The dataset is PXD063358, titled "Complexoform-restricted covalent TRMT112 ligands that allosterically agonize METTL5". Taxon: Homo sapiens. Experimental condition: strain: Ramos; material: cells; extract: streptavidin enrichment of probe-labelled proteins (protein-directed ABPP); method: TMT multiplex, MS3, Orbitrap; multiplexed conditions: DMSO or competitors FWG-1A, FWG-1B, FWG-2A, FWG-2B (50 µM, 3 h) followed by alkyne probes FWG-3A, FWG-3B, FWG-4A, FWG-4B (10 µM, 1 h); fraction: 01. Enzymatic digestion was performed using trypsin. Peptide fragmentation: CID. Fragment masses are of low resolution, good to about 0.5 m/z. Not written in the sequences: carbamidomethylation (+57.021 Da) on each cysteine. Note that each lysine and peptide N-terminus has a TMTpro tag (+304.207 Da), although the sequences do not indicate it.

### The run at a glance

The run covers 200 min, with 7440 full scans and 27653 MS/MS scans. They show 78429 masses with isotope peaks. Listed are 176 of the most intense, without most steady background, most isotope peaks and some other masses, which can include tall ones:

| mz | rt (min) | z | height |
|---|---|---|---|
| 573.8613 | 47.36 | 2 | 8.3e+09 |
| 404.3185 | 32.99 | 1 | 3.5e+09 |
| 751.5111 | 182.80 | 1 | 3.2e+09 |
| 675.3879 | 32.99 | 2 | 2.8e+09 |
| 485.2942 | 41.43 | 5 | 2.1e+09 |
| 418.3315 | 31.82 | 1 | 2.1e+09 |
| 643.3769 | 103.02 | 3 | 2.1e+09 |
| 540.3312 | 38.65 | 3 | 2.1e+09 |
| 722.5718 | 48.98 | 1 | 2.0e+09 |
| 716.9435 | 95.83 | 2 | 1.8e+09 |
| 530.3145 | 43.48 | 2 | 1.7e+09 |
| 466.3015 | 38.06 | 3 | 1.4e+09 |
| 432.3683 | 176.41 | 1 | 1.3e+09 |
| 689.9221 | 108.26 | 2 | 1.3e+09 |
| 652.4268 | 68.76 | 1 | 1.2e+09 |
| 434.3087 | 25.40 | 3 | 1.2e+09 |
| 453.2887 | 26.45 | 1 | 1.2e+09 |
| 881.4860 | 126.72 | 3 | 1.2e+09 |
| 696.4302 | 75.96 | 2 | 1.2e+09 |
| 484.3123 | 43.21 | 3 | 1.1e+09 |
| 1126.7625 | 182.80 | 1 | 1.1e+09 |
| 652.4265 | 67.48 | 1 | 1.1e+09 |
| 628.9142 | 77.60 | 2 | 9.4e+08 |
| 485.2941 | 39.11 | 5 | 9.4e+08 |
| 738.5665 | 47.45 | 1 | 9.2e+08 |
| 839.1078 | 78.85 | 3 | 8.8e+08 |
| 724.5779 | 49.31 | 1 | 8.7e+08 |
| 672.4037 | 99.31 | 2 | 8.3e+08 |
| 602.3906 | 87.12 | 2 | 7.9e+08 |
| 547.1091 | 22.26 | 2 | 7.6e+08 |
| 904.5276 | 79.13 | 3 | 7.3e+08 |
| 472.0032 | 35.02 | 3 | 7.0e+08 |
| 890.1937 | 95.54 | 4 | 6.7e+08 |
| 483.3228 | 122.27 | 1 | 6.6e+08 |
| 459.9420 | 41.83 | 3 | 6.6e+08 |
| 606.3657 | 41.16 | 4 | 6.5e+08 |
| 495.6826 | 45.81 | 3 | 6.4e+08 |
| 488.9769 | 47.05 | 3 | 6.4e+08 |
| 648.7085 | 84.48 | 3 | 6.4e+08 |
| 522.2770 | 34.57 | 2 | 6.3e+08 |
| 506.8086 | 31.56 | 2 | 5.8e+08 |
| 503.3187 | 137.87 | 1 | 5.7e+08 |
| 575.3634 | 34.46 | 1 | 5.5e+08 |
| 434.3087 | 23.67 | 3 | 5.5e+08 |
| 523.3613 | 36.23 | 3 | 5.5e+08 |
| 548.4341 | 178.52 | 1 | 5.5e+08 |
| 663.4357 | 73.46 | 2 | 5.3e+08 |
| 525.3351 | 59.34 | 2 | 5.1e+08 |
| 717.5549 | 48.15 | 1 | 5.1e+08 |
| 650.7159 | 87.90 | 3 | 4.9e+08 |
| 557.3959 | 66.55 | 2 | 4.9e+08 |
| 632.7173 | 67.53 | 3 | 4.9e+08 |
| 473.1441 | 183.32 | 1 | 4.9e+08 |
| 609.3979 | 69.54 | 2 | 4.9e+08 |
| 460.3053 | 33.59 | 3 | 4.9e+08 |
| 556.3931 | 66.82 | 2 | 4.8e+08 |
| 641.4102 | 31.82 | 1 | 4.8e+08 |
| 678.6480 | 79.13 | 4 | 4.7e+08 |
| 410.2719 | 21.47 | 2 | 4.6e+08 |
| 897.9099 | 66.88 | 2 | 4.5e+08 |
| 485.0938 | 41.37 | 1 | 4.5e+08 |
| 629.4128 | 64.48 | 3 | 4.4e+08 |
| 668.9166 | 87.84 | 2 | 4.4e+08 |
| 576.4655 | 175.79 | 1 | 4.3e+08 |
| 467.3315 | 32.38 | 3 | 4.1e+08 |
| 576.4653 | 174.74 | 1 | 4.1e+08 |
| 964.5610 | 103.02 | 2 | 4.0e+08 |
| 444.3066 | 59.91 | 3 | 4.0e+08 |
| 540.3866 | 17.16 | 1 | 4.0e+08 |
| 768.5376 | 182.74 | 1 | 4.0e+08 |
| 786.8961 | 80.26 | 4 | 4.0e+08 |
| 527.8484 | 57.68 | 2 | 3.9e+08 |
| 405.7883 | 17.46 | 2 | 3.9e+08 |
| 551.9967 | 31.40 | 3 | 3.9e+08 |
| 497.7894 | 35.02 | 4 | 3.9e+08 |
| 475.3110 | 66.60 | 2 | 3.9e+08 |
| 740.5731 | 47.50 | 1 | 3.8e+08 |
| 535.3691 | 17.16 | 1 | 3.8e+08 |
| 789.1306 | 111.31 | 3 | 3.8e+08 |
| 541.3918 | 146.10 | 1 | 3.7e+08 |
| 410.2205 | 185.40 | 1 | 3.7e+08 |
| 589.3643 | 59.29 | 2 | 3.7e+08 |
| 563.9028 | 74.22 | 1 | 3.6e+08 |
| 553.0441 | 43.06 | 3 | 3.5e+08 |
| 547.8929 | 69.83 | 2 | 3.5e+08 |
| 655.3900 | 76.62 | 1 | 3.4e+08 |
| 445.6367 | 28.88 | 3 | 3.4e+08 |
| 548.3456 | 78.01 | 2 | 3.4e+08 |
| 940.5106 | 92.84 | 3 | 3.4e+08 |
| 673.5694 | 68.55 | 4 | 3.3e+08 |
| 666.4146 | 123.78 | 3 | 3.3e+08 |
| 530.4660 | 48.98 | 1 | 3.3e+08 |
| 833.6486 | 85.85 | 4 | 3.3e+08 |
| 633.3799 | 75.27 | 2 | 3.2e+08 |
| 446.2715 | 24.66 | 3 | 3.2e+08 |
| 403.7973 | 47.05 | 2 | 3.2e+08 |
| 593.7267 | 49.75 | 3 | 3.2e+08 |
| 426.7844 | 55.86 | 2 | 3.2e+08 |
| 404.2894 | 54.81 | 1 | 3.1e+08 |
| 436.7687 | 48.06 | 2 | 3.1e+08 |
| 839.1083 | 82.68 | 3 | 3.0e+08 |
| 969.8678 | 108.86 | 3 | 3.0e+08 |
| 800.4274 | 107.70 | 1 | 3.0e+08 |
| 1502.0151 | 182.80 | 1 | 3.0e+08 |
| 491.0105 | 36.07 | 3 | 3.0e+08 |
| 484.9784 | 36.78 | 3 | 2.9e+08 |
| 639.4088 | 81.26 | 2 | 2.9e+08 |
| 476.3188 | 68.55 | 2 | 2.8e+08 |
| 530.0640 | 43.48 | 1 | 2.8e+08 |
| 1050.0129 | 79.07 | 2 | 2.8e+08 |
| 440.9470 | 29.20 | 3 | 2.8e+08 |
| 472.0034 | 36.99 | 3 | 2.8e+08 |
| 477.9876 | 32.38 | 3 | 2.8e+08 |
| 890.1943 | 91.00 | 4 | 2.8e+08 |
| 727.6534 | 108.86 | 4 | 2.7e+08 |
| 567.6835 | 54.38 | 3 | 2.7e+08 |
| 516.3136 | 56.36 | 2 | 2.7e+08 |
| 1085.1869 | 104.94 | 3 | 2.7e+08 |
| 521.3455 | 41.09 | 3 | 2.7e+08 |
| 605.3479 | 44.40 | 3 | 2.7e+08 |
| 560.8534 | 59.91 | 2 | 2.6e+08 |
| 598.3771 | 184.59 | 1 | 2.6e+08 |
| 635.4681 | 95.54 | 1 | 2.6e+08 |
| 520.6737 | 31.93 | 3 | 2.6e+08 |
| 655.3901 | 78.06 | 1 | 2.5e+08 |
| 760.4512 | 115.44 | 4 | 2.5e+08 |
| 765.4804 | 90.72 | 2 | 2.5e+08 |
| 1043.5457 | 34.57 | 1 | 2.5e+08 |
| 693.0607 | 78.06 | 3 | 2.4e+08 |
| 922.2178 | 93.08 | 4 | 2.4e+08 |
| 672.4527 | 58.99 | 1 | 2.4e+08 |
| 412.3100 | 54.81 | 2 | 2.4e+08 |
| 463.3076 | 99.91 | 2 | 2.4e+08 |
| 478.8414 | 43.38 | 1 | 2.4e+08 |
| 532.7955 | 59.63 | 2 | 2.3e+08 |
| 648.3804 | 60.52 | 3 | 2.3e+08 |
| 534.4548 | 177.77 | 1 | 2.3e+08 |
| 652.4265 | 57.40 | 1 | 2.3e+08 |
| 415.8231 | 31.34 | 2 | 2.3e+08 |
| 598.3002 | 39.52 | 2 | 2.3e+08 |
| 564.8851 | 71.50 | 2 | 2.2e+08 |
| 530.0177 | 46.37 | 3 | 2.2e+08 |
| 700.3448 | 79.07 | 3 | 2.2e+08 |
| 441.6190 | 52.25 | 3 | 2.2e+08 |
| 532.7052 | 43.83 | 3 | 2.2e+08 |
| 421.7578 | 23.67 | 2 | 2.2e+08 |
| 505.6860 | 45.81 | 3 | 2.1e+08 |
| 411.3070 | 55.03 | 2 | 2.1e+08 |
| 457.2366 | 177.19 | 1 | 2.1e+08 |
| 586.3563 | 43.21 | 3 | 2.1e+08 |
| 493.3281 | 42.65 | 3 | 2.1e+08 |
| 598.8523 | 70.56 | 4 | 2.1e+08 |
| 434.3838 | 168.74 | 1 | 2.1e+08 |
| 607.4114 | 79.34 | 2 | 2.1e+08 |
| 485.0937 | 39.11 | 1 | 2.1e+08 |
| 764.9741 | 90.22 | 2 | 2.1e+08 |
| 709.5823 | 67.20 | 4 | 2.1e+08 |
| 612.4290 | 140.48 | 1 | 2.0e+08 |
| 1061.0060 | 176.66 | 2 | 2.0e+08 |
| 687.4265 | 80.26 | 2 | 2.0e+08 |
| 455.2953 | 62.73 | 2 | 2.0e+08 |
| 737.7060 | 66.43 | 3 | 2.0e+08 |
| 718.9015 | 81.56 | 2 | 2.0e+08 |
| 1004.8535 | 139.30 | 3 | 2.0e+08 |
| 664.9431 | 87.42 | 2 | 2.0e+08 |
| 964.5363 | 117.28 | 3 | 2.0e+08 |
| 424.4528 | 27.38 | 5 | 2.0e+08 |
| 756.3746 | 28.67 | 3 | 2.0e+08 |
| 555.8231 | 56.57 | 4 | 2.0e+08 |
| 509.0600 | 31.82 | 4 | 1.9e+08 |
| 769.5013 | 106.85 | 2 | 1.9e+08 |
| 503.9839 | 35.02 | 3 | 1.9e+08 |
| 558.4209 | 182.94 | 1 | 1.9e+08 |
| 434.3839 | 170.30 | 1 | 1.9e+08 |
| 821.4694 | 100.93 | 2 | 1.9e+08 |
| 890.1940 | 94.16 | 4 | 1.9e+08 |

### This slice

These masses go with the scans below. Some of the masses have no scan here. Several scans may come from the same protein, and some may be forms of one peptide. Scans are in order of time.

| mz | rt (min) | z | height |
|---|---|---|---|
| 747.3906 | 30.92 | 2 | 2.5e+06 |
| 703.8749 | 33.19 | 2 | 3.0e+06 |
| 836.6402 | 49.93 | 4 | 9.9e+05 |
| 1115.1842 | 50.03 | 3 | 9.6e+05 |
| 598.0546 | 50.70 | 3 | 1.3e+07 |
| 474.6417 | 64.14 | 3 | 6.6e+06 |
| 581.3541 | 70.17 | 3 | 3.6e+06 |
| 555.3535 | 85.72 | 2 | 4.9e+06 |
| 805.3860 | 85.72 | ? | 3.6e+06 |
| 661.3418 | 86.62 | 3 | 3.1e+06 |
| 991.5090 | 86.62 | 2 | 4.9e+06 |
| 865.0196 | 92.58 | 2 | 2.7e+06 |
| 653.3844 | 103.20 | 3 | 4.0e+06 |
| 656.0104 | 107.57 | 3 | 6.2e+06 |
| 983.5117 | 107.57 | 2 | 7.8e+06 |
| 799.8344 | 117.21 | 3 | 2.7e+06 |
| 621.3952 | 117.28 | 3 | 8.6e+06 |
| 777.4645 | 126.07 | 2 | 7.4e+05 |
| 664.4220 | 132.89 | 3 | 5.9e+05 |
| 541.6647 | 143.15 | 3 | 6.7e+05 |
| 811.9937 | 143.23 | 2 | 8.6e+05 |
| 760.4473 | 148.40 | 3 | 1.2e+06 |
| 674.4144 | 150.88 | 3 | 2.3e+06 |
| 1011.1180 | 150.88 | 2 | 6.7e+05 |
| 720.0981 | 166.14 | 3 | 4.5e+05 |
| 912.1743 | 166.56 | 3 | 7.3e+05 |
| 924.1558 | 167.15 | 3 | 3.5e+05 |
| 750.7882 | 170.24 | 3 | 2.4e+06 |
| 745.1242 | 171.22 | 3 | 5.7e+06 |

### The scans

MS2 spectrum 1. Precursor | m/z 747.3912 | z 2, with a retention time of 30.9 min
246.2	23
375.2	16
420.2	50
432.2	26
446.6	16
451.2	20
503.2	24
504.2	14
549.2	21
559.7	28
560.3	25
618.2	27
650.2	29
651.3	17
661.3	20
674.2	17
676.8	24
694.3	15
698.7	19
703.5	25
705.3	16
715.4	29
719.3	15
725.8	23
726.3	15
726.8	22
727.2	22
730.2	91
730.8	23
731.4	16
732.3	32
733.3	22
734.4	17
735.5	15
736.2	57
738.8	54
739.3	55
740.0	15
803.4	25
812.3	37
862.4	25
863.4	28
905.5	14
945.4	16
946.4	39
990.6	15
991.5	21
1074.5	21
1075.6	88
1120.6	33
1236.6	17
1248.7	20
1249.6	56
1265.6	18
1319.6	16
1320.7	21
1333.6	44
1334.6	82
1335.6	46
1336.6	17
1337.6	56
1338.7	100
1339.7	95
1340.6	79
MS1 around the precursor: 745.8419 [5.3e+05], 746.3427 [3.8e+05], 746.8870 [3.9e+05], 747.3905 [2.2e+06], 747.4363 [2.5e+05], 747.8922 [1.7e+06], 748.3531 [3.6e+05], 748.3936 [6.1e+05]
Labelled peaks: {"y2+": 246.2, "y3+": 375.2, "y8+": 945.4, "y9+": 1074.5, "b1+": 420.2, "b2+": 549.2, "b3+": 650.2, "b5+": 862.4, "b6+": 990.6, "b8+": 1248.7, "b9+": 1319.6, "precursor-NH3++": 739.3}
Proposed sequence: DETVLQEEAR
How sure: probable
Other possibilities: none found

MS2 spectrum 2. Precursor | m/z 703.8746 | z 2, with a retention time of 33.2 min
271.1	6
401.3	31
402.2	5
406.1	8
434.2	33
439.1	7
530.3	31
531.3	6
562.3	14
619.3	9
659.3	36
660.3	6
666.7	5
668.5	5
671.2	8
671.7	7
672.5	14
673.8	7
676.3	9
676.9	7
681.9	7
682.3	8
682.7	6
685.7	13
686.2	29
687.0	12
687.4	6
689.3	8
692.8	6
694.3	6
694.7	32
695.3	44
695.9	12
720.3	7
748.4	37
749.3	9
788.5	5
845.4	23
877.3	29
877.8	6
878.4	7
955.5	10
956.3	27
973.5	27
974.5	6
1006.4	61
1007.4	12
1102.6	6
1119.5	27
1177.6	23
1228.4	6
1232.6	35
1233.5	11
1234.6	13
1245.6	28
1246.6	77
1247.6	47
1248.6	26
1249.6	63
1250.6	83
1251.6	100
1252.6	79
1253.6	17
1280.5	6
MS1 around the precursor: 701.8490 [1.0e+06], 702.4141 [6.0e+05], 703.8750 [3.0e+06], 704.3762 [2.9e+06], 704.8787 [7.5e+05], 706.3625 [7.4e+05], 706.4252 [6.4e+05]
Labelled peaks: {"y3+": 401.3, "y4+": 530.3, "y5+": 659.3, "y7+": 845.4, "y8+": 973.5, "b1+": 434.2, "b2+": 562.3, "b3+": 619.3, "b4+": 748.4, "b5+": 877.3, "b6+": 1006.4, "b7+": 1119.5, "b8+": 1232.6, "y2-NH3+": 271.1, "y8-H2O+": 955.5, "y8-NH3+": 956.3, "b7-NH3+": 1102.6, "a1+": 406.1, "a4+": 720.3, "precursor-H2O++": 695.3, "y3+ isotope": 402.2, "y4+ isotope": 531.3, "y5+ isotope": 660.3, "b4+ isotope": 749.3, "y8+ isotope": 974.5, "b6+ isotope": 1007.4, "b8+ isotope": 1233.5}
Proposed sequence: EQGEEELLR
How sure: confident
Other possibilities: none found

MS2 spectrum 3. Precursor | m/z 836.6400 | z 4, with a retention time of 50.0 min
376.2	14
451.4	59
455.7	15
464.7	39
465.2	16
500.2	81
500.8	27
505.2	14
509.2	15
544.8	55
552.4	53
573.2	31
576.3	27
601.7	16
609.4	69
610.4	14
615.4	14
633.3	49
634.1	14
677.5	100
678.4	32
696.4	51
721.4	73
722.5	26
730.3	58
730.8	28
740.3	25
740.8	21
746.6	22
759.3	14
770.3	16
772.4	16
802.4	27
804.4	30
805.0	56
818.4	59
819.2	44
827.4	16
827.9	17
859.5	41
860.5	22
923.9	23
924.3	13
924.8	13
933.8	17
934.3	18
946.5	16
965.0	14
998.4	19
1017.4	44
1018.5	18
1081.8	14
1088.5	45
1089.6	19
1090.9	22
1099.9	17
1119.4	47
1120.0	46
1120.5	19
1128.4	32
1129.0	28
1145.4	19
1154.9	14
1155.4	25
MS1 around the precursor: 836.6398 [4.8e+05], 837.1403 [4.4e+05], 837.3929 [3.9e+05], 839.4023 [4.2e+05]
Labelled peaks: {"y1+": 451.4, "y2+": 552.4, "y3+": 609.4, "y4+": 696.4, "y17++": 1099.9, "y18++": 1128.4, "b1+": 376.2, "b2+": 505.2, "b3+": 576.3, "b4+": 633.3, "b7+": 946.5, "b9+": 1088.5, "b10+": 1145.4, "b16++": 923.9, "b4-H2O+": 615.4, "b5+ or b13++": 730.3, "b6+ or b15++": 859.5, "b8+ or b18++": 1017.4, "y3+ isotope": 610.4, "b4+ isotope": 634.1, "b9+ isotope": 1089.6}
Proposed sequence: AEAGPESAAGGQEEEEGEDEEELSGTK
How sure: confident
Other possibilities: none found

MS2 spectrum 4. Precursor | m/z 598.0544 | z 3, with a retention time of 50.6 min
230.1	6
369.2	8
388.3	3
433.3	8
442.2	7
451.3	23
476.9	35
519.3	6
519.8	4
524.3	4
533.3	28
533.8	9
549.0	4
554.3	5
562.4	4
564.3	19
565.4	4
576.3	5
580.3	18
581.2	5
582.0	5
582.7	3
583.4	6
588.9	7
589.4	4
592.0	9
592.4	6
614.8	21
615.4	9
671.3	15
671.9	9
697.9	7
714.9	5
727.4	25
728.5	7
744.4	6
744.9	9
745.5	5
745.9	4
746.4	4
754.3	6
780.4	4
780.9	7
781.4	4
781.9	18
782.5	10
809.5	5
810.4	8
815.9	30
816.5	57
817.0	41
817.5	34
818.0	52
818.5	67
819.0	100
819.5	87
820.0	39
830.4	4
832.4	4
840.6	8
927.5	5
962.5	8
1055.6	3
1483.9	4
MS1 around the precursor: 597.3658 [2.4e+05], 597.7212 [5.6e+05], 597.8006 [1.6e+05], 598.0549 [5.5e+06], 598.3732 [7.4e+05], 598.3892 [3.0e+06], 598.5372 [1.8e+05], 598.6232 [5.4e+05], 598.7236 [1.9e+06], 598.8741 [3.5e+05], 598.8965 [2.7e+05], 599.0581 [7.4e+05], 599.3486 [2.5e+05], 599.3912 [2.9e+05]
Labelled peaks: {"y1+": 451.3, "y2+": 564.3, "y3+": 727.4, "y4+": 840.6, "y5+": 927.5, "y6+": 1055.6, "b1++": 369.2, "b3++": 476.9, "b4++": 533.3, "b5++": 614.8, "b6++": 671.3, "y6-H2O++": 519.3, "b4-H2O++": 524.3, "precursor-H2O+++": 592.0, "y2+ isotope": 565.4, "y3+ isotope": 728.5}
Proposed sequence: KQSLYLK
How sure: confident
Other possibilities: none found

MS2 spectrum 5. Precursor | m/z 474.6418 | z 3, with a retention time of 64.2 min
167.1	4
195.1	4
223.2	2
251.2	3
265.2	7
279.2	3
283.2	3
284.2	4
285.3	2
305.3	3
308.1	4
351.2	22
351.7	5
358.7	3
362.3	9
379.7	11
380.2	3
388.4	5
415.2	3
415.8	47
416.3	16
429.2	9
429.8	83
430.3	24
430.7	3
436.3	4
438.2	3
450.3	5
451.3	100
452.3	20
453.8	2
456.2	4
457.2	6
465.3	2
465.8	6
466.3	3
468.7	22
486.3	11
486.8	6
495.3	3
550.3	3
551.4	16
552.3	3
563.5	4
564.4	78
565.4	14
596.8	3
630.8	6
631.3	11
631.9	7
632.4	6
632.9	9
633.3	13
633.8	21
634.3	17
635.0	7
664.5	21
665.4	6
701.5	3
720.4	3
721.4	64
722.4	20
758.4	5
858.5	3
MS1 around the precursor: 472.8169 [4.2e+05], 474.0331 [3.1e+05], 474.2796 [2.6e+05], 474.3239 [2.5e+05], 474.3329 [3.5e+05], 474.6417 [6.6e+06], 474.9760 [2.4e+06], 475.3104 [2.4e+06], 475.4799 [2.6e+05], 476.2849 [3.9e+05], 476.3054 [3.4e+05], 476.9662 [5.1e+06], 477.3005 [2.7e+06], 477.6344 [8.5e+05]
Labelled peaks: {"y1+": 451.3, "y2+": 564.4, "y3+": 701.5, "y3++": 351.2, "y4+": 758.4, "y4++": 379.7, "y5++": 436.3, "b2+": 551.4, "b3+": 664.5, "b4+": 721.4, "b5+": 858.5, "b5++": 429.8, "b6++ or y6++": 486.3, "precursor-H2O+++": 468.7, "b2+ isotope": 552.3, "y2+ isotope": 565.4, "b3+ isotope": 665.4, "b4+ isotope": 722.4}
Proposed sequence: FVIGHLK
How sure: possible
Other possibilities: FLVGHLK, unlikely
More than one peptide fits the precursor and some of the fragments.

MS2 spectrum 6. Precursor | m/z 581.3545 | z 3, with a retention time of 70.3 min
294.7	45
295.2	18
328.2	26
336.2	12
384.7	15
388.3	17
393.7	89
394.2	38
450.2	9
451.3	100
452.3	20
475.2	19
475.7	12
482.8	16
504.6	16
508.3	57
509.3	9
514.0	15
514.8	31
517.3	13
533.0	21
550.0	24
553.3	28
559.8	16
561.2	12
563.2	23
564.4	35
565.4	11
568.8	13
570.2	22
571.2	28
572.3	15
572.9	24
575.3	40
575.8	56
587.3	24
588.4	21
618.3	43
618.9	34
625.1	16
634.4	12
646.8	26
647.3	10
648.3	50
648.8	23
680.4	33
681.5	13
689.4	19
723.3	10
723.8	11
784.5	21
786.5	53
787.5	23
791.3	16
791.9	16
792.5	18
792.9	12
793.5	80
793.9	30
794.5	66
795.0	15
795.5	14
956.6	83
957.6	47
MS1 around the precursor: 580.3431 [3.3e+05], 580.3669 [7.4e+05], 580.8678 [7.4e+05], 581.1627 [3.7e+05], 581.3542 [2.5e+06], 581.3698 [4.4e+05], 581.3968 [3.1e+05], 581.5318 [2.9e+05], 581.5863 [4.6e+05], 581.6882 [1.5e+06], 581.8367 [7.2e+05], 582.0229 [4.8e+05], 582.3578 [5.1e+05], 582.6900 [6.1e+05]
Labelled peaks: {"y1+": 451.3, "y2+": 588.4, "y2++": 294.7, "y3+": 689.4, "y4+": 786.5, "y4++": 393.7, "y5++": 475.2, "b2+": 517.3, "b3+": 680.4, "b4+": 793.5, "b5+": 956.6, "b8++": 646.8, "precursor-H2O+++": 575.3, "y1+ isotope": 452.3, "b3+ isotope": 681.5, "y4+ isotope": 787.5, "b5+ isotope": 957.6}
Proposed sequence: VLYLYPTHK
How sure: confident
Other possibilities: none found

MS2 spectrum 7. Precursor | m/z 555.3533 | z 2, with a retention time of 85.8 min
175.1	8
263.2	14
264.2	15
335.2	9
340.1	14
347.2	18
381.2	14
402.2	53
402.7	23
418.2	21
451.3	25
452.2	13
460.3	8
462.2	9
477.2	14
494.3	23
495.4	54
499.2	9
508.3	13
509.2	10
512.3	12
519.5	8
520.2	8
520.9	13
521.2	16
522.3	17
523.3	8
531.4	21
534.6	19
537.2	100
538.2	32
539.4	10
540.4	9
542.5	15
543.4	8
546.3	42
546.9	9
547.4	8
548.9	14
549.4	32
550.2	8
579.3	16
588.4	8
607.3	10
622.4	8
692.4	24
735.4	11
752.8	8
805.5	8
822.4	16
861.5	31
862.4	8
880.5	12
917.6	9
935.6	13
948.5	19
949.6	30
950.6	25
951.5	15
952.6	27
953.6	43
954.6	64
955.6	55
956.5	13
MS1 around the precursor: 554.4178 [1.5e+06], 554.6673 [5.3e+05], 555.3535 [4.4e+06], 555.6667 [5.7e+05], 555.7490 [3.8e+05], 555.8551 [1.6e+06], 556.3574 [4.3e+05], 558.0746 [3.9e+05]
Labelled peaks: {"y1+": 175.1, "y4+": 522.3, "y5+": 579.3, "y6+": 692.4, "b1+": 418.2, "b2+": 531.4, "b3+": 588.4, "b4+": 735.4, "b5+": 822.4, "b6+": 935.6, "b6-H2O+": 917.6, "precursor-H2O++": 546.3, "y4+ isotope": 523.3}
Proposed sequence: LIGFSIR
How sure: probable
Other possibilities: none found

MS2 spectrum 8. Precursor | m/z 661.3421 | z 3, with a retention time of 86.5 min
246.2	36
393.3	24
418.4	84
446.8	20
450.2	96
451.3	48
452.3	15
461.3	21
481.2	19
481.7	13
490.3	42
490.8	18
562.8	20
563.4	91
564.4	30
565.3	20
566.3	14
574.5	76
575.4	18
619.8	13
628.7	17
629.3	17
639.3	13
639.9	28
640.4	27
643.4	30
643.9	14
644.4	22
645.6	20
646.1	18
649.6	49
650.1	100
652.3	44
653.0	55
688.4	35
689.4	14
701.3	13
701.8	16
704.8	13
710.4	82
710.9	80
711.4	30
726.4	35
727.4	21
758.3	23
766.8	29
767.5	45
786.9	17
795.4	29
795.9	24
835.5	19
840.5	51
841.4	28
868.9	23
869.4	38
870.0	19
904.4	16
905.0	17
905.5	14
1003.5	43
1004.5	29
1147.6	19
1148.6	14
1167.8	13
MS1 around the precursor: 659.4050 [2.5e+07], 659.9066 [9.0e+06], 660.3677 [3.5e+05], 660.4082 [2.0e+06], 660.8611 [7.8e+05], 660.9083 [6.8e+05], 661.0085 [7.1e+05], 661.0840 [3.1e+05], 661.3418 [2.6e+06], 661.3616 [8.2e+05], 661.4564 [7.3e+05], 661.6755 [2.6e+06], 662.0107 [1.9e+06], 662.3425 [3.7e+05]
Labelled peaks: {"y2+": 246.2, "y3+": 393.3, "y4+": 450.2, "y5+": 563.4, "y6+": 726.4, "y7+": 840.5, "y8+": 1003.5, "y10+": 1147.6, "y12++": 704.8, "b2+": 461.3, "b4+": 688.4, "b5+": 835.5, "b7++": 490.3, "b9++": 628.7, "b10++": 710.4, "b11++": 766.8, "b12++": 795.4, "b13++": 868.9, "b14++": 904.4, "b8-H2O++": 562.8, "b9-H2O++": 619.8, "b10-H2O++": 701.3, "y10++ or b3+": 574.5, "y5+ isotope": 564.4, "b4+ isotope": 689.4, "y6+ isotope": 727.4, "y7+ isotope": 841.4, "y8+ isotope": 1004.5, "y10+ isotope": 1148.6}
Proposed sequence: GVINM(+15.99)GSYNYLGFAR
How sure: confident
Other possibilities: none found

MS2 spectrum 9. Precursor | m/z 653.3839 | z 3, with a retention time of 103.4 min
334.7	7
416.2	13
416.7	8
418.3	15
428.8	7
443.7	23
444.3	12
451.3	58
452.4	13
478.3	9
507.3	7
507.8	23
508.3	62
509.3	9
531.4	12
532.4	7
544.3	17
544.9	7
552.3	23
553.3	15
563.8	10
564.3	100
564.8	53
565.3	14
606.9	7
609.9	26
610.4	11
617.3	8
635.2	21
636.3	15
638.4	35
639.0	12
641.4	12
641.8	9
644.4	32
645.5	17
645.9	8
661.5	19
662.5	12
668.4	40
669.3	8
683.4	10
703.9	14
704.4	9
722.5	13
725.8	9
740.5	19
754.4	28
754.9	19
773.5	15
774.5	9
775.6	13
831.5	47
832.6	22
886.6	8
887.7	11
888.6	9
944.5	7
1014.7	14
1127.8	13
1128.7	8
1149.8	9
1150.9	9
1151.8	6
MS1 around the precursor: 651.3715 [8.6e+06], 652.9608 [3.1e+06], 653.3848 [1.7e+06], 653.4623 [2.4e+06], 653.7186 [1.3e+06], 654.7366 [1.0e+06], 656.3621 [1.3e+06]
Labelled peaks: {"y1+": 451.3, "y2+": 508.3, "y3+": 668.4, "y3++": 334.7, "y4+": 831.5, "y5+": 944.5, "b5+": 773.5, "b6+": 886.6, "b6++": 443.7, "b7+": 1014.7, "b7++": 507.8, "b8+": 1127.8, "b8++": 564.3, "b9++": 645.9, "b10++": 725.8, "b11++": 754.4, "y1+ isotope": 452.4, "y2+ isotope": 509.3, "y3+ isotope": 669.3, "b5+ isotope": 774.5, "y4+ isotope": 832.6, "b8+ isotope": 1128.7}
Proposed sequence: GALLNLQIYCGK
How sure: confident
Other possibilities: none found

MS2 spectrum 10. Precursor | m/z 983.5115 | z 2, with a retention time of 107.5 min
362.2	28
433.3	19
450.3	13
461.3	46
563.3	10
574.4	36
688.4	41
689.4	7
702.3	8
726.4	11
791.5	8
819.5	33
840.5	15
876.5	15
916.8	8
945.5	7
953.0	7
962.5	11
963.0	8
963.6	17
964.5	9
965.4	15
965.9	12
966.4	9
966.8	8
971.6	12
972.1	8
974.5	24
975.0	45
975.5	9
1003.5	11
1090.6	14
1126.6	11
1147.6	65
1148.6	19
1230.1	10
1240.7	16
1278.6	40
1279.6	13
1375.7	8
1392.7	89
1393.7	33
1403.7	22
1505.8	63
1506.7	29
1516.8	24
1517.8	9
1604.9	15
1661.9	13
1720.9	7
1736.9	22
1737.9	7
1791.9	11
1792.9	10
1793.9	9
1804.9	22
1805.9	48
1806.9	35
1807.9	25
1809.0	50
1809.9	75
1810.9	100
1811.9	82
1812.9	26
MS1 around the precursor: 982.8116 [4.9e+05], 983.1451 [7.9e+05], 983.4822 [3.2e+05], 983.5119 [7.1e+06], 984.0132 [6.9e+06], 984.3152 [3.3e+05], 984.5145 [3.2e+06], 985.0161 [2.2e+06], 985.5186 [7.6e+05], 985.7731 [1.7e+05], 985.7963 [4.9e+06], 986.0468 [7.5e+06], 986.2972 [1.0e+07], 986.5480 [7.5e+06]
Compared with scan 8, this peptide measures about 16.00 Da lighter. Recurring here: scan 8's b2+, b4+, y4+, y5+, y6+, y7+, y8+ and y10+. Moved by the same mass: scan 8's b5+ to 819.5.
Labelled peaks: {"y4+": 450.3, "y5+": 563.3, "y6+": 726.4, "y7+": 840.5, "y8+": 1003.5, "y9+": 1090.6, "y10+": 1147.6, "y11+": 1278.6, "y12+": 1392.7, "y13+": 1505.8, "y14+": 1604.9, "b1+": 362.2, "b2+": 461.3, "b3+": 574.4, "b4+": 688.4, "b5+": 819.5, "b6+": 876.5, "b7+": 963.6, "b8+": 1126.6, "b9+": 1240.7, "b10+": 1403.7, "b11+": 1516.8, "b13+": 1720.9, "b14+": 1791.9, "b7-H2O+": 945.5, "a5+": 791.5, "a2+ or y4-NH3+": 433.3, "precursor-H2O++": 974.5, "b4+ isotope": 689.4, "b7+ isotope": 964.5, "y10+ isotope": 1148.6, "y11+ isotope": 1279.6, "y12+ isotope": 1393.7, "y13+ isotope": 1506.7, "b11+ isotope": 1517.8, "b14+ isotope": 1792.9}
Proposed sequence: GVINMGSYNYLGFAR
How sure: confident
Other possibilities: none found

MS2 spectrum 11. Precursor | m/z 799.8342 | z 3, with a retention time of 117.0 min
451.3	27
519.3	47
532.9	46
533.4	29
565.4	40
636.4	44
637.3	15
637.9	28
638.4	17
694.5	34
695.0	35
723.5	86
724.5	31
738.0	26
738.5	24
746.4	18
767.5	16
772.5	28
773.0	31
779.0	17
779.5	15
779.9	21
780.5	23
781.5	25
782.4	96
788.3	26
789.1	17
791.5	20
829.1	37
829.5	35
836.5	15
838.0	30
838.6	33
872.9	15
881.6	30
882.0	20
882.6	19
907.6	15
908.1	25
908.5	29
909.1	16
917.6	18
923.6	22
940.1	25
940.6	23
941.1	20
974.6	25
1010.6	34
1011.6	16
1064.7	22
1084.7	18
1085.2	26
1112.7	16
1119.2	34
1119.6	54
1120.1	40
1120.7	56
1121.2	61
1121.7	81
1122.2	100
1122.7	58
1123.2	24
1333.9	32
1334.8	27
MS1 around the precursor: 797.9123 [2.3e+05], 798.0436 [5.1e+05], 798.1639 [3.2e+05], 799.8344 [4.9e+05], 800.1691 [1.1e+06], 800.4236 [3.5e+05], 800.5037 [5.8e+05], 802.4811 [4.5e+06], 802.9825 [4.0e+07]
Labelled peaks: {"y1+": 451.3, "y2+": 565.4, "y3+": 636.4, "y4+": 723.5, "y5+": 836.5, "y6+": 923.6, "y7+": 1010.6, "y10+": 1333.9, "y12++": 940.1, "b2+": 519.3, "b4+": 1064.7, "b4++": 532.9, "b6++": 637.9, "b7++": 695.0, "b8++": 738.0, "b9++": 781.5, "b10++": 838.0, "b11++": 881.6, "b12-H2O++": 908.1, "y3+ isotope": 637.3, "y4+ isotope": 724.5, "y7+ isotope": 1011.6, "y10+ isotope": 1334.8}
Proposed sequence: VDLKPLLSSLSANK
How sure: confident
Other possibilities: none found

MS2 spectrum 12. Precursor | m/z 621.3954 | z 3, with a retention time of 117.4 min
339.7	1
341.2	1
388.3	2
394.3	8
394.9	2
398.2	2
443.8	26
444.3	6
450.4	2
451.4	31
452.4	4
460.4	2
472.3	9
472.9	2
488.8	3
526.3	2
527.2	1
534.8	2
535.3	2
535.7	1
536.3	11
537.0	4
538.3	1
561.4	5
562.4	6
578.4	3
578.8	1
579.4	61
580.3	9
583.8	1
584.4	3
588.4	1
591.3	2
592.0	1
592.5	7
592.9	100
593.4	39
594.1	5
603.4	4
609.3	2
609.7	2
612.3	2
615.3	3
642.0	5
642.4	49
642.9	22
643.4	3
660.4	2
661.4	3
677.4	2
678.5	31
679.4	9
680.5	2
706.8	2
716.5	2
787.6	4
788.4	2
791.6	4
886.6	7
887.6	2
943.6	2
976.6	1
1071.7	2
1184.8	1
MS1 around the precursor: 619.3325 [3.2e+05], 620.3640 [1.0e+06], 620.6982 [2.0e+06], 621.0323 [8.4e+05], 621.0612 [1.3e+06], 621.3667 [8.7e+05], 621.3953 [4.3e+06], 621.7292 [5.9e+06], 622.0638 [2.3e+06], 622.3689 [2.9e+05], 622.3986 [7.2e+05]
Labelled peaks: {"y1+": 451.4, "y2+": 579.4, "y3+": 678.5, "y4+": 791.6, "y5++": 460.4, "y6+": 976.6, "y6++": 488.8, "b5+": 787.6, "b5++": 394.3, "b6+": 886.6, "b6++": 443.8, "b7+": 943.6, "b7++": 472.3, "b8+": 1071.7, "b8++": 536.3, "b9+": 1184.8, "b9++": 592.9, "b10++": 642.4, "y2-H2O+": 561.4, "y2-NH3+": 562.4, "y3-H2O+": 660.4, "y3-NH3+": 661.4, "y1+ isotope": 452.4, "y2+ isotope": 580.3, "y3+ isotope": 679.4, "b5+ isotope": 788.4, "b6+ isotope": 887.6}
Proposed sequence: AVLQAVGQLVQK
How sure: confident
Other possibilities: none found

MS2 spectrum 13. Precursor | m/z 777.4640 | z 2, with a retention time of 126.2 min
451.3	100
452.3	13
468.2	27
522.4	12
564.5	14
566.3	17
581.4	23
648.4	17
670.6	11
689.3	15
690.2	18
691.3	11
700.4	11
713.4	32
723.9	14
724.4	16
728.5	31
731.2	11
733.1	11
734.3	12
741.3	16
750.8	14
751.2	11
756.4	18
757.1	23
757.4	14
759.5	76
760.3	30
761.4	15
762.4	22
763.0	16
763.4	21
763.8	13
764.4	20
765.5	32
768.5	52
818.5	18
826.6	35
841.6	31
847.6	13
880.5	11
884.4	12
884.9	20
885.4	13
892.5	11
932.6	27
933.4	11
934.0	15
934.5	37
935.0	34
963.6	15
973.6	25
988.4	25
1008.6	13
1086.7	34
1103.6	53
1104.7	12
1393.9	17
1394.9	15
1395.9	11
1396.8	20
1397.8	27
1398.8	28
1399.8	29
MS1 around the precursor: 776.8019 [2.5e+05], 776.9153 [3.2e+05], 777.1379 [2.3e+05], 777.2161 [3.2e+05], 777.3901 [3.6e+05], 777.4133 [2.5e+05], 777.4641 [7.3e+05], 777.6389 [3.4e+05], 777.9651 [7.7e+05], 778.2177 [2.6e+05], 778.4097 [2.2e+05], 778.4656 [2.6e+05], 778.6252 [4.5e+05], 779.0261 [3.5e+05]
Labelled peaks: {"y1+": 451.3, "y2+": 566.3, "y3+": 713.4, "y4+": 826.6, "y5+": 973.6, "y6+": 1086.7, "b1+": 468.2, "b2+": 581.4, "b3+": 728.5, "b4+": 841.6, "b6+": 1103.6, "a3+": 700.4, "precursor-H2O++": 768.5, "y1+ isotope": 452.3, "b6+ isotope": 1104.7}
Proposed sequence: YLFLFDK
How sure: confident
Other possibilities: none found

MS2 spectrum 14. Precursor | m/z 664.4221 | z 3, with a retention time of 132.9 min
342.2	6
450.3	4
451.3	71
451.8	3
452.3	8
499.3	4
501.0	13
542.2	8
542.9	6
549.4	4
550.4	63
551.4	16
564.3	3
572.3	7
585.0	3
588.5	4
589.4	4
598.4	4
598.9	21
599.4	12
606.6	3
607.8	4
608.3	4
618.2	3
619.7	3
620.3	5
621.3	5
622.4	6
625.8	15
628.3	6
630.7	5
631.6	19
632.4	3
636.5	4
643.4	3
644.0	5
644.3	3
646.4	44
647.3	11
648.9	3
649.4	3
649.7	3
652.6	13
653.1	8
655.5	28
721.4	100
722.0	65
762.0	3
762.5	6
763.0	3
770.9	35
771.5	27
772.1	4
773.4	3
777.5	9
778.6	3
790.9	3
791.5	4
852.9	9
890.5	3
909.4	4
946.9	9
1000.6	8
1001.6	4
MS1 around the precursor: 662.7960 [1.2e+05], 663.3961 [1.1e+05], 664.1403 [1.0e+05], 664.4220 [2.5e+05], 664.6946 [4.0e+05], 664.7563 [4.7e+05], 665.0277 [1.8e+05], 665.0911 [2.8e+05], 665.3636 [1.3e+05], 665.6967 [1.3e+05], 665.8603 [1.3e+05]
Labelled peaks: {"y1+": 451.3, "y2+": 550.4, "y4+": 777.5, "y5+": 890.5, "b5+": 773.4, "b7+": 1000.6, "b7++": 501.0, "b11++": 721.4, "b12++": 770.9, "y3-NH3+": 646.4, "b3-NH3+": 572.3, "b8-H2O++": 542.2, "b9-H2O++": 598.9, "y3-NH3+ isotope": 647.3, "y4+ isotope": 778.6, "b7+ isotope": 1001.6}
Proposed sequence: INGALNITLNLVK
How sure: confident
Other possibilities: none found

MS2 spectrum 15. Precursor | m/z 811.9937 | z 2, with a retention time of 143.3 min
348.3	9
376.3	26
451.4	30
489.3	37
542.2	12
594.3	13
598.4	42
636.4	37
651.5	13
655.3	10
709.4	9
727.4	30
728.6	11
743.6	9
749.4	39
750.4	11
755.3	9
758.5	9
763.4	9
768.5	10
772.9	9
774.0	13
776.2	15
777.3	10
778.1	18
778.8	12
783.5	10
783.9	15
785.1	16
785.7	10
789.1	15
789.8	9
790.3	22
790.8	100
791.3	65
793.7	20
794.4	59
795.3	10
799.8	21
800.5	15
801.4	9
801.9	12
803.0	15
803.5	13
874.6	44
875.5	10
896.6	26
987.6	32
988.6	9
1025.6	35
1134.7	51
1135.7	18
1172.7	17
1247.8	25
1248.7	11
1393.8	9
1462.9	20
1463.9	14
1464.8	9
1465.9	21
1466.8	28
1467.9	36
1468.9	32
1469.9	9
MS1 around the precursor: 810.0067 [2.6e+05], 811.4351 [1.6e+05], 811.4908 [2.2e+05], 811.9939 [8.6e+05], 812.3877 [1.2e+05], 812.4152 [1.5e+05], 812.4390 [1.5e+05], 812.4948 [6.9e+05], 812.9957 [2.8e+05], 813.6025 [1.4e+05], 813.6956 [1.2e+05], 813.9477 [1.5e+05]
Labelled peaks: {"y1+": 451.4, "y2+": 598.4, "y3+": 727.4, "y4+": 874.6, "y5+": 987.6, "y6+": 1134.7, "y7+": 1247.8, "b1+": 376.3, "b2+": 489.3, "b3+": 636.4, "b4+": 749.4, "b5+": 896.6, "b6+": 1025.6, "b7+": 1172.7, "a1+": 348.3, "precursor-H2O++": 803.0, "y3+ isotope": 728.6, "b4+ isotope": 750.4, "y4+ isotope": 875.5, "y5+ isotope": 988.6, "y6+ isotope": 1135.7, "y7+ isotope": 1248.7}
Proposed sequence: AIFLFEFK
How sure: confident
Other possibilities: none found

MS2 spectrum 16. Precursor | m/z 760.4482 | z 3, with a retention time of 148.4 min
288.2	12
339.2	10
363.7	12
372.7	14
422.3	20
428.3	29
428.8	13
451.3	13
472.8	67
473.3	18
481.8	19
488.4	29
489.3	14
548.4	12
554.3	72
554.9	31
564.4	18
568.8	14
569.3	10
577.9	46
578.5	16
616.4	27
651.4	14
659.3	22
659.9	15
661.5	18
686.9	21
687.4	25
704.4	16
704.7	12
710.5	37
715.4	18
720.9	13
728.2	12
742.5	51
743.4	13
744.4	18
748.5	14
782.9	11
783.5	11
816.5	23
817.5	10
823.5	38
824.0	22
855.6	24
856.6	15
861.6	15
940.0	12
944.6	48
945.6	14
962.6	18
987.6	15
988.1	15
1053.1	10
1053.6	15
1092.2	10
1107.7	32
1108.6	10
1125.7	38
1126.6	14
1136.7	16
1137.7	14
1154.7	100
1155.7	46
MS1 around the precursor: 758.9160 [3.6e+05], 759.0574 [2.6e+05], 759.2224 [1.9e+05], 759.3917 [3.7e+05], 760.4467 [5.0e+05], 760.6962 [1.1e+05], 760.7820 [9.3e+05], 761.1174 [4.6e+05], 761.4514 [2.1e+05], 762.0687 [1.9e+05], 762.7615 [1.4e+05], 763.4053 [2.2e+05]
Labelled peaks: {"y2+": 288.2, "y4+": 488.4, "y5+": 616.4, "y6+": 715.4, "y7+": 816.5, "y8+": 944.6, "y8++": 472.8, "y10+": 1154.7, "y10++": 577.9, "b4+": 661.5, "b6+": 861.6, "b7+": 962.6, "b8+": 1125.7, "b12++": 782.9, "b15++": 940.0, "b17++": 1053.1, "b8-H2O+": 1107.7, "b13-H2O++": 823.5, "b16-H2O++": 987.6, "y7+ isotope": 817.5, "y8+ isotope": 945.6, "b8-H2O+ isotope": 1108.6, "b8+ isotope": 1126.6, "y10+ isotope": 1155.7}
Proposed sequence: AIATTVTYPLQTVQSILR
How sure: confident
Other possibilities: none found

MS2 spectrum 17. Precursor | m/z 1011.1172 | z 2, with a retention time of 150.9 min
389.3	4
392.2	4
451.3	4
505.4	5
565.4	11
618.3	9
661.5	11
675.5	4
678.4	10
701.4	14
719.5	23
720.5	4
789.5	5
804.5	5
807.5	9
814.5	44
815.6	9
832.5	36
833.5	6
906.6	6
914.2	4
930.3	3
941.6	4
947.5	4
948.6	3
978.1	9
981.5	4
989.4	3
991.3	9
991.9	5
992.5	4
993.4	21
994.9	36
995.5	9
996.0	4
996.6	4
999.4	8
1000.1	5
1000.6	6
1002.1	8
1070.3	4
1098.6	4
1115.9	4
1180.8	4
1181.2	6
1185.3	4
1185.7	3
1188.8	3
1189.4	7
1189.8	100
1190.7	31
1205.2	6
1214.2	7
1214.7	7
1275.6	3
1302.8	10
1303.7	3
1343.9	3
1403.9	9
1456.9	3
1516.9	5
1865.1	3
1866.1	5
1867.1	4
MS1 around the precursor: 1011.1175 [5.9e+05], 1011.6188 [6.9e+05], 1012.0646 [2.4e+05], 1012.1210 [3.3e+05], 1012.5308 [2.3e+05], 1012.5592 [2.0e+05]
Labelled peaks: {"y1+": 451.3, "y3+": 565.4, "y4+": 678.4, "y5+": 807.5, "y6+": 906.6, "y8+": 1189.8, "y9+": 1302.8, "y10+": 1403.9, "y11+": 1516.9, "b1+": 392.2, "b2+": 505.4, "b3+": 618.3, "b4+": 719.5, "b5+": 832.5, "b8+": 1214.7, "b9+": 1343.9, "b10+": 1456.9, "y4-NH3+": 661.5, "y5-H2O+": 789.5, "b4-H2O+": 701.4, "b5-H2O+": 814.5, "a5+": 804.5, "precursor-H2O++": 1002.1, "b4+ isotope": 720.5, "b5-H2O+ isotope": 815.6, "b5+ isotope": 833.5, "y8+ isotope": 1190.7, "y9+ isotope": 1303.7}
Proposed sequence: SILTIPWVELGGK
How sure: confident
Other possibilities: none found

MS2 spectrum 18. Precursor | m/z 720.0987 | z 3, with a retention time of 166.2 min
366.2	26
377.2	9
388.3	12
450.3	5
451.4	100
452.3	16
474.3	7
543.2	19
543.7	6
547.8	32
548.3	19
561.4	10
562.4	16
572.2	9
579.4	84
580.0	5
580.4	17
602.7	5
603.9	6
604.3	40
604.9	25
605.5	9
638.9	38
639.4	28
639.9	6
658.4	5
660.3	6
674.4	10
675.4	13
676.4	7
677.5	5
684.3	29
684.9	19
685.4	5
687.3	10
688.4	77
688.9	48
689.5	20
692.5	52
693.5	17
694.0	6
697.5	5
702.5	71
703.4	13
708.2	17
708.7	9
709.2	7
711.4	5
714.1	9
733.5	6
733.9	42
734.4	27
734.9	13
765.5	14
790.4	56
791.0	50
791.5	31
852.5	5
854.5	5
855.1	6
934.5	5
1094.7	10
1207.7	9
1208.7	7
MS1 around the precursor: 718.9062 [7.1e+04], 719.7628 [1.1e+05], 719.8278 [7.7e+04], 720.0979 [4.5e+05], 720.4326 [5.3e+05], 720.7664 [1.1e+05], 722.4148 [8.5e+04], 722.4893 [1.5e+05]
Labelled peaks: {"y1+": 451.4, "y2+": 579.4, "y3+": 692.5, "y9++": 697.5, "b4+": 765.5, "b5+": 852.5, "b7+": 1094.7, "b7++": 547.8, "b8+": 1207.7, "b8++": 604.3, "b9++": 684.3, "b10++": 733.9, "b11++": 790.4, "b12++": 854.5, "y2-H2O+": 561.4, "y2-NH3+": 562.4, "y3-H2O+": 674.4, "y5-NH3+": 934.5, "b6-H2O++": 474.3, "y3-NH3+ or b9-H2O++": 675.4, "precursor-H2O+++": 714.1, "y1+ isotope": 452.3, "y3+ isotope": 693.5, "b8+ isotope": 1208.7}
Proposed sequence: LSFISLELCVLQK
How sure: confident
Other possibilities: none found

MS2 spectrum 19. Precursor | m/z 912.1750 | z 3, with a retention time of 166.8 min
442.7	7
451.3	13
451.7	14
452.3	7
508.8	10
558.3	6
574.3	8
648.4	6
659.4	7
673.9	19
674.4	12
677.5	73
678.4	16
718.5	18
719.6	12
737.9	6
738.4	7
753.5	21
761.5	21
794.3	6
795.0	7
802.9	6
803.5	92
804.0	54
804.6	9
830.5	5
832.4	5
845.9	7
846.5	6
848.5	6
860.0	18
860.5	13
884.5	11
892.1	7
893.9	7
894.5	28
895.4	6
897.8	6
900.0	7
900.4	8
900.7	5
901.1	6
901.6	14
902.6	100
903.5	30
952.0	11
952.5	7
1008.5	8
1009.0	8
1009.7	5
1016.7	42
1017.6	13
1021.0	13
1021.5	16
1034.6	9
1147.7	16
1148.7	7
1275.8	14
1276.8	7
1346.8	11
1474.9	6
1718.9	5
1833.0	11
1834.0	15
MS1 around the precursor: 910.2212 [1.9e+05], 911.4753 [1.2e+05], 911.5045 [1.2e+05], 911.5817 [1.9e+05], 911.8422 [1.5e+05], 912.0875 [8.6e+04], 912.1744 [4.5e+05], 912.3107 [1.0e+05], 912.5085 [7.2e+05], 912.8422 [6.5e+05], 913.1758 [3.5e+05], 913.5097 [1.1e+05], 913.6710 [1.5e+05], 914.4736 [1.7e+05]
Labelled peaks: {"y1+": 451.3, "y3+": 677.5, "y5+": 902.6, "y5++": 451.7, "y6+": 1016.7, "y6++": 508.8, "b3+": 648.4, "b4+": 761.5, "b5+": 848.5, "b6+": 1034.6, "b7+": 1147.7, "b8+": 1275.8, "b9+": 1346.8, "b9++": 673.9, "b10+": 1474.9, "b11++": 803.5, "b12+": 1718.9, "b12++": 860.0, "b13+": 1833.0, "y3-H2O+": 659.4, "y5-H2O+": 884.5, "b5-H2O+": 830.5, "y3+ isotope": 678.4, "y5+ isotope": 903.5, "y6+ isotope": 1017.6, "b7+ isotope": 1148.7, "b8+ isotope": 1276.8, "b13+ isotope": 1834.0}
Proposed sequence: ETLISWLQAQMLNPQPEK
How sure: confident
Other possibilities: none found

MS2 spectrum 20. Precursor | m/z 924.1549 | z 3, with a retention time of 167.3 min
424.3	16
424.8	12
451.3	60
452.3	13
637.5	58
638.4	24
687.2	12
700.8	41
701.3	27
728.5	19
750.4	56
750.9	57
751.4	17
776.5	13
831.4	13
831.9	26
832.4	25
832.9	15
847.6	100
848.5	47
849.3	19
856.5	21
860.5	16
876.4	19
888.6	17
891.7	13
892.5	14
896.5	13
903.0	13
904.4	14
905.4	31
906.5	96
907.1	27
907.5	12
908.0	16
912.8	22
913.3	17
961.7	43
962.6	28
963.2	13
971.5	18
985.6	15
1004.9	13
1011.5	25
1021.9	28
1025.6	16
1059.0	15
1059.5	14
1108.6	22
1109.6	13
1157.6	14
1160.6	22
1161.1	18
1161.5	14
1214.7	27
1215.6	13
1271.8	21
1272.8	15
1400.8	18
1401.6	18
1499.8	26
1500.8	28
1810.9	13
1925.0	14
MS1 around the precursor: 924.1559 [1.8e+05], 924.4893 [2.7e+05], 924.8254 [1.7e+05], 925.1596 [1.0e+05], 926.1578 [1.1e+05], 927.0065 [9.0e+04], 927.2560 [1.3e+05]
Labelled peaks: {"y1+": 451.3, "y2+": 637.5, "y4+": 847.6, "y4++": 424.3, "y5+": 961.7, "y6+": 1108.6, "y7+": 1271.8, "y14++": 1021.9, "b3+": 728.5, "b4+": 856.5, "b5+": 985.6, "b7+": 1157.6, "b8+": 1214.7, "b9+": 1400.8, "b9++": 700.8, "b10+": 1499.8, "b10++": 750.9, "b11++": 831.9, "b12++": 905.4, "b14++": 1011.5, "b16++": 1160.6, "b6-NH3+": 1025.6, "b12-H2O++": 896.5, "y1+ isotope": 452.3, "y2+ isotope": 638.4, "y4+ isotope": 848.5, "y6+ isotope": 1109.6, "b8+ isotope": 1215.6, "y7+ isotope": 1272.8, "b9+ isotope": 1401.6, "b10+ isotope": 1500.8}
Proposed sequence: YFIQEGDGWVYFNPLWK
How sure: confident
Other possibilities: none found

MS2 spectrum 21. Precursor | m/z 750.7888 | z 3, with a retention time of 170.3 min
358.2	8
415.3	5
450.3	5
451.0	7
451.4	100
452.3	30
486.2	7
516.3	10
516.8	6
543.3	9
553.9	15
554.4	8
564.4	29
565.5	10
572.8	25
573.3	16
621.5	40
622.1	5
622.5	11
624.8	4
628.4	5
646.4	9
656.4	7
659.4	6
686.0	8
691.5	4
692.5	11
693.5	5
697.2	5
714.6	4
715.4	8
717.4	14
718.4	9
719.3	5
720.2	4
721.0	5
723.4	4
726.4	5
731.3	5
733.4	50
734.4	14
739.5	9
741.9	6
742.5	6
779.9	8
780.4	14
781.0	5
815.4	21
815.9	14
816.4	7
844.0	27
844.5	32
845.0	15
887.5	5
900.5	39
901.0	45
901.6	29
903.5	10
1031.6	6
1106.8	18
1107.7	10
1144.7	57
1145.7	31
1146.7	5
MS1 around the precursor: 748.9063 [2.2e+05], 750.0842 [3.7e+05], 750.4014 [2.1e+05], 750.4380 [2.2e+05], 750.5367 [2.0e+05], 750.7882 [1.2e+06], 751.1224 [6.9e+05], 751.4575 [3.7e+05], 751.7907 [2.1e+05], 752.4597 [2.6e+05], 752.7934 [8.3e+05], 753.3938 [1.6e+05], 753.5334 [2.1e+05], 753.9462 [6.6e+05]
Labelled peaks: {"y1+": 451.4, "y2+": 564.4, "y3+": 621.5, "y4+": 692.5, "y8+": 1106.8, "y8++": 553.9, "b3+": 646.4, "b4+": 717.4, "b5+": 903.5, "b6+": 1031.6, "b7+": 1144.7, "b7++": 572.8, "b11++": 780.4, "b12++": 815.4, "b13++": 844.0, "b14++": 901.0, "b3-H2O+": 628.4, "b9-H2O++": 686.0, "b10-H2O++": 742.5, "y1+ isotope": 452.3, "y2+ isotope": 565.5, "y4+ isotope": 693.5, "y8+ isotope": 1107.7, "b7+ isotope": 1145.7}
Proposed sequence: DLIAWQIPFLGAGIK
How sure: confident
Other possibilities: none found

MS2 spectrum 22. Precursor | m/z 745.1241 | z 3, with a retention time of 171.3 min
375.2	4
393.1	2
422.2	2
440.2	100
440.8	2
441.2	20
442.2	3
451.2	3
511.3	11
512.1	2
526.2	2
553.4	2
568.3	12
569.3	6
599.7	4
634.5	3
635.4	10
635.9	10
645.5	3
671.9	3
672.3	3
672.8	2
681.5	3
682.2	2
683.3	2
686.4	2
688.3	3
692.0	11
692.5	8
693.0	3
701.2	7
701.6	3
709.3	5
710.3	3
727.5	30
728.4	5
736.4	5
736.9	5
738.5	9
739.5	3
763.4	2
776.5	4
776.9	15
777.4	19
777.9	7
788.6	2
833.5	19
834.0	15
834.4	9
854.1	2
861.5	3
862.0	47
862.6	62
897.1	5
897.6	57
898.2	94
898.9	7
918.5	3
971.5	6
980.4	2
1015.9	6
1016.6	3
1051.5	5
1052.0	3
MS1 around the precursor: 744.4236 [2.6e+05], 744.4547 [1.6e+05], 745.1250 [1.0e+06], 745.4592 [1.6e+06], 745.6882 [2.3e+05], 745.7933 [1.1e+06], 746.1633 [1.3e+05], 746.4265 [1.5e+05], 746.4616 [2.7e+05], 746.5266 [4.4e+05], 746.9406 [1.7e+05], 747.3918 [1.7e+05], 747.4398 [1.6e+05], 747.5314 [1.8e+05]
Labelled peaks: {"y4+": 440.2, "y5+": 511.3, "y6+": 568.3, "y7+": 681.5, "y8+": 738.5, "b4+": 701.6, "b5+": 788.6, "b10++": 635.4, "b11++": 692.0, "b13++": 777.4, "b14++": 834.0, "b15++": 862.0, "b16++": 897.6, "y4-H2O+": 422.2}
Proposed sequence: LVALSEPALALLGLGAPPAR
How sure: probable
Other possibilities: none found

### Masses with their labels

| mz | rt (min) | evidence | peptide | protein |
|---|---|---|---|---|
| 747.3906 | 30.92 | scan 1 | DETVLQEEAR | N4BP1 |
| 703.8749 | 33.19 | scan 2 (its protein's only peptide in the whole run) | EQGEEELLR | FAM117A (rests on one peptide) |
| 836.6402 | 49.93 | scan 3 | AEAGPESAAGGQEEEEGEDEEELSGTK | ZGPAT |
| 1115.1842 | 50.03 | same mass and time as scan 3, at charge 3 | AEAGPESAAGGQEEEEGEDEEELSGTK | ZGPAT |
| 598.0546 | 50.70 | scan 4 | KQSLYLK | TACC3 |
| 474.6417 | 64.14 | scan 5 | FVIGHLK (uncertain) | - |
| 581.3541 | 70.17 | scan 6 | VLYLYPTHK | ZGPAT |
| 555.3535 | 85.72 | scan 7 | LIGFSIR | DOCK2 |
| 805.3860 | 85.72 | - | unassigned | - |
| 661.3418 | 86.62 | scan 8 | GVINM(+15.99)GSYNYLGFAR | SPTLC2 |
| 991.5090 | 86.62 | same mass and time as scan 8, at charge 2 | GVINM(+15.99)GSYNYLGFAR | SPTLC2 |
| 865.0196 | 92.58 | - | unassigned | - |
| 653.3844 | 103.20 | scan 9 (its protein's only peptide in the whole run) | GALLNLQIYCGK | PIK3CG (rests on one peptide) |
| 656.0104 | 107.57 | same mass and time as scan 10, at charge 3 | GVINMGSYNYLGFAR | SPTLC2 |
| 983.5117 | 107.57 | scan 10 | GVINMGSYNYLGFAR | SPTLC2 |
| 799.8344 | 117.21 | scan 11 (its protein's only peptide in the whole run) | VDLKPLLSSLSANK | EIF4ENIF1 (rests on one peptide) |
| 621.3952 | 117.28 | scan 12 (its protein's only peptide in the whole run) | AVLQAVGQLVQK | HPS6 (rests on one peptide) |
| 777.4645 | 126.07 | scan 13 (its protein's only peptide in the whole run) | YLFLFDK | VAV2 (rests on one peptide) |
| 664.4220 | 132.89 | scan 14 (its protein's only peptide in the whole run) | INGALNITLNLVK | AGTPBP1 (rests on one peptide) |
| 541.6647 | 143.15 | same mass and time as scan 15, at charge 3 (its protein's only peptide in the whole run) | AIFLFEFK | SETMAR (rests on one peptide) |
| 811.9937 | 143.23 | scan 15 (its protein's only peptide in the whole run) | AIFLFEFK | SETMAR (rests on one peptide) |
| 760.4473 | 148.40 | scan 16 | AIATTVTYPLQTVQSILR | SLC25A17 |
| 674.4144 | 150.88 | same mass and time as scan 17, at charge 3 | SILTIPWVELGGK | OSBPL10 |
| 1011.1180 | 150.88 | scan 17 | SILTIPWVELGGK | OSBPL10 |
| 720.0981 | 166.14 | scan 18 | LSFISLELCVLQK | LRRC40 |
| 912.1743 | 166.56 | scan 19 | ETLISWLQAQMLNPQPEK | XPOT |
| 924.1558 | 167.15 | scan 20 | YFIQEGDGWVYFNPLWK | OSBPL10 |
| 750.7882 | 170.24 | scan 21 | DLIAWQIPFLGAGIK | DOCK2 |
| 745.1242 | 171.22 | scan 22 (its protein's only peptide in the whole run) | LVALSEPALALLGLGAPPAR | SELENOO (rests on one peptide) |

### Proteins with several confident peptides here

- Scans 3 and 6: 2 peptides of Zinc finger CCCH-type with G patch domain-containing protein (ZGPAT, Q8N5A5). These scans cover residues 107-133 and 167-175 of its 531 residues.
- Scans 7 and 21: 2 peptides of Dedicator of cytokinesis protein 2 (DOCK2, Q92608). These scans cover residues 1065-1071 and 1571-1585 of its 1830 residues.
- Scans 17 and 20: 2 peptides of Oxysterol-binding protein-related protein 10 (OSBPL10, Q9BXB5). These scans cover residues 598-610 and 746-762 of its 764 residues.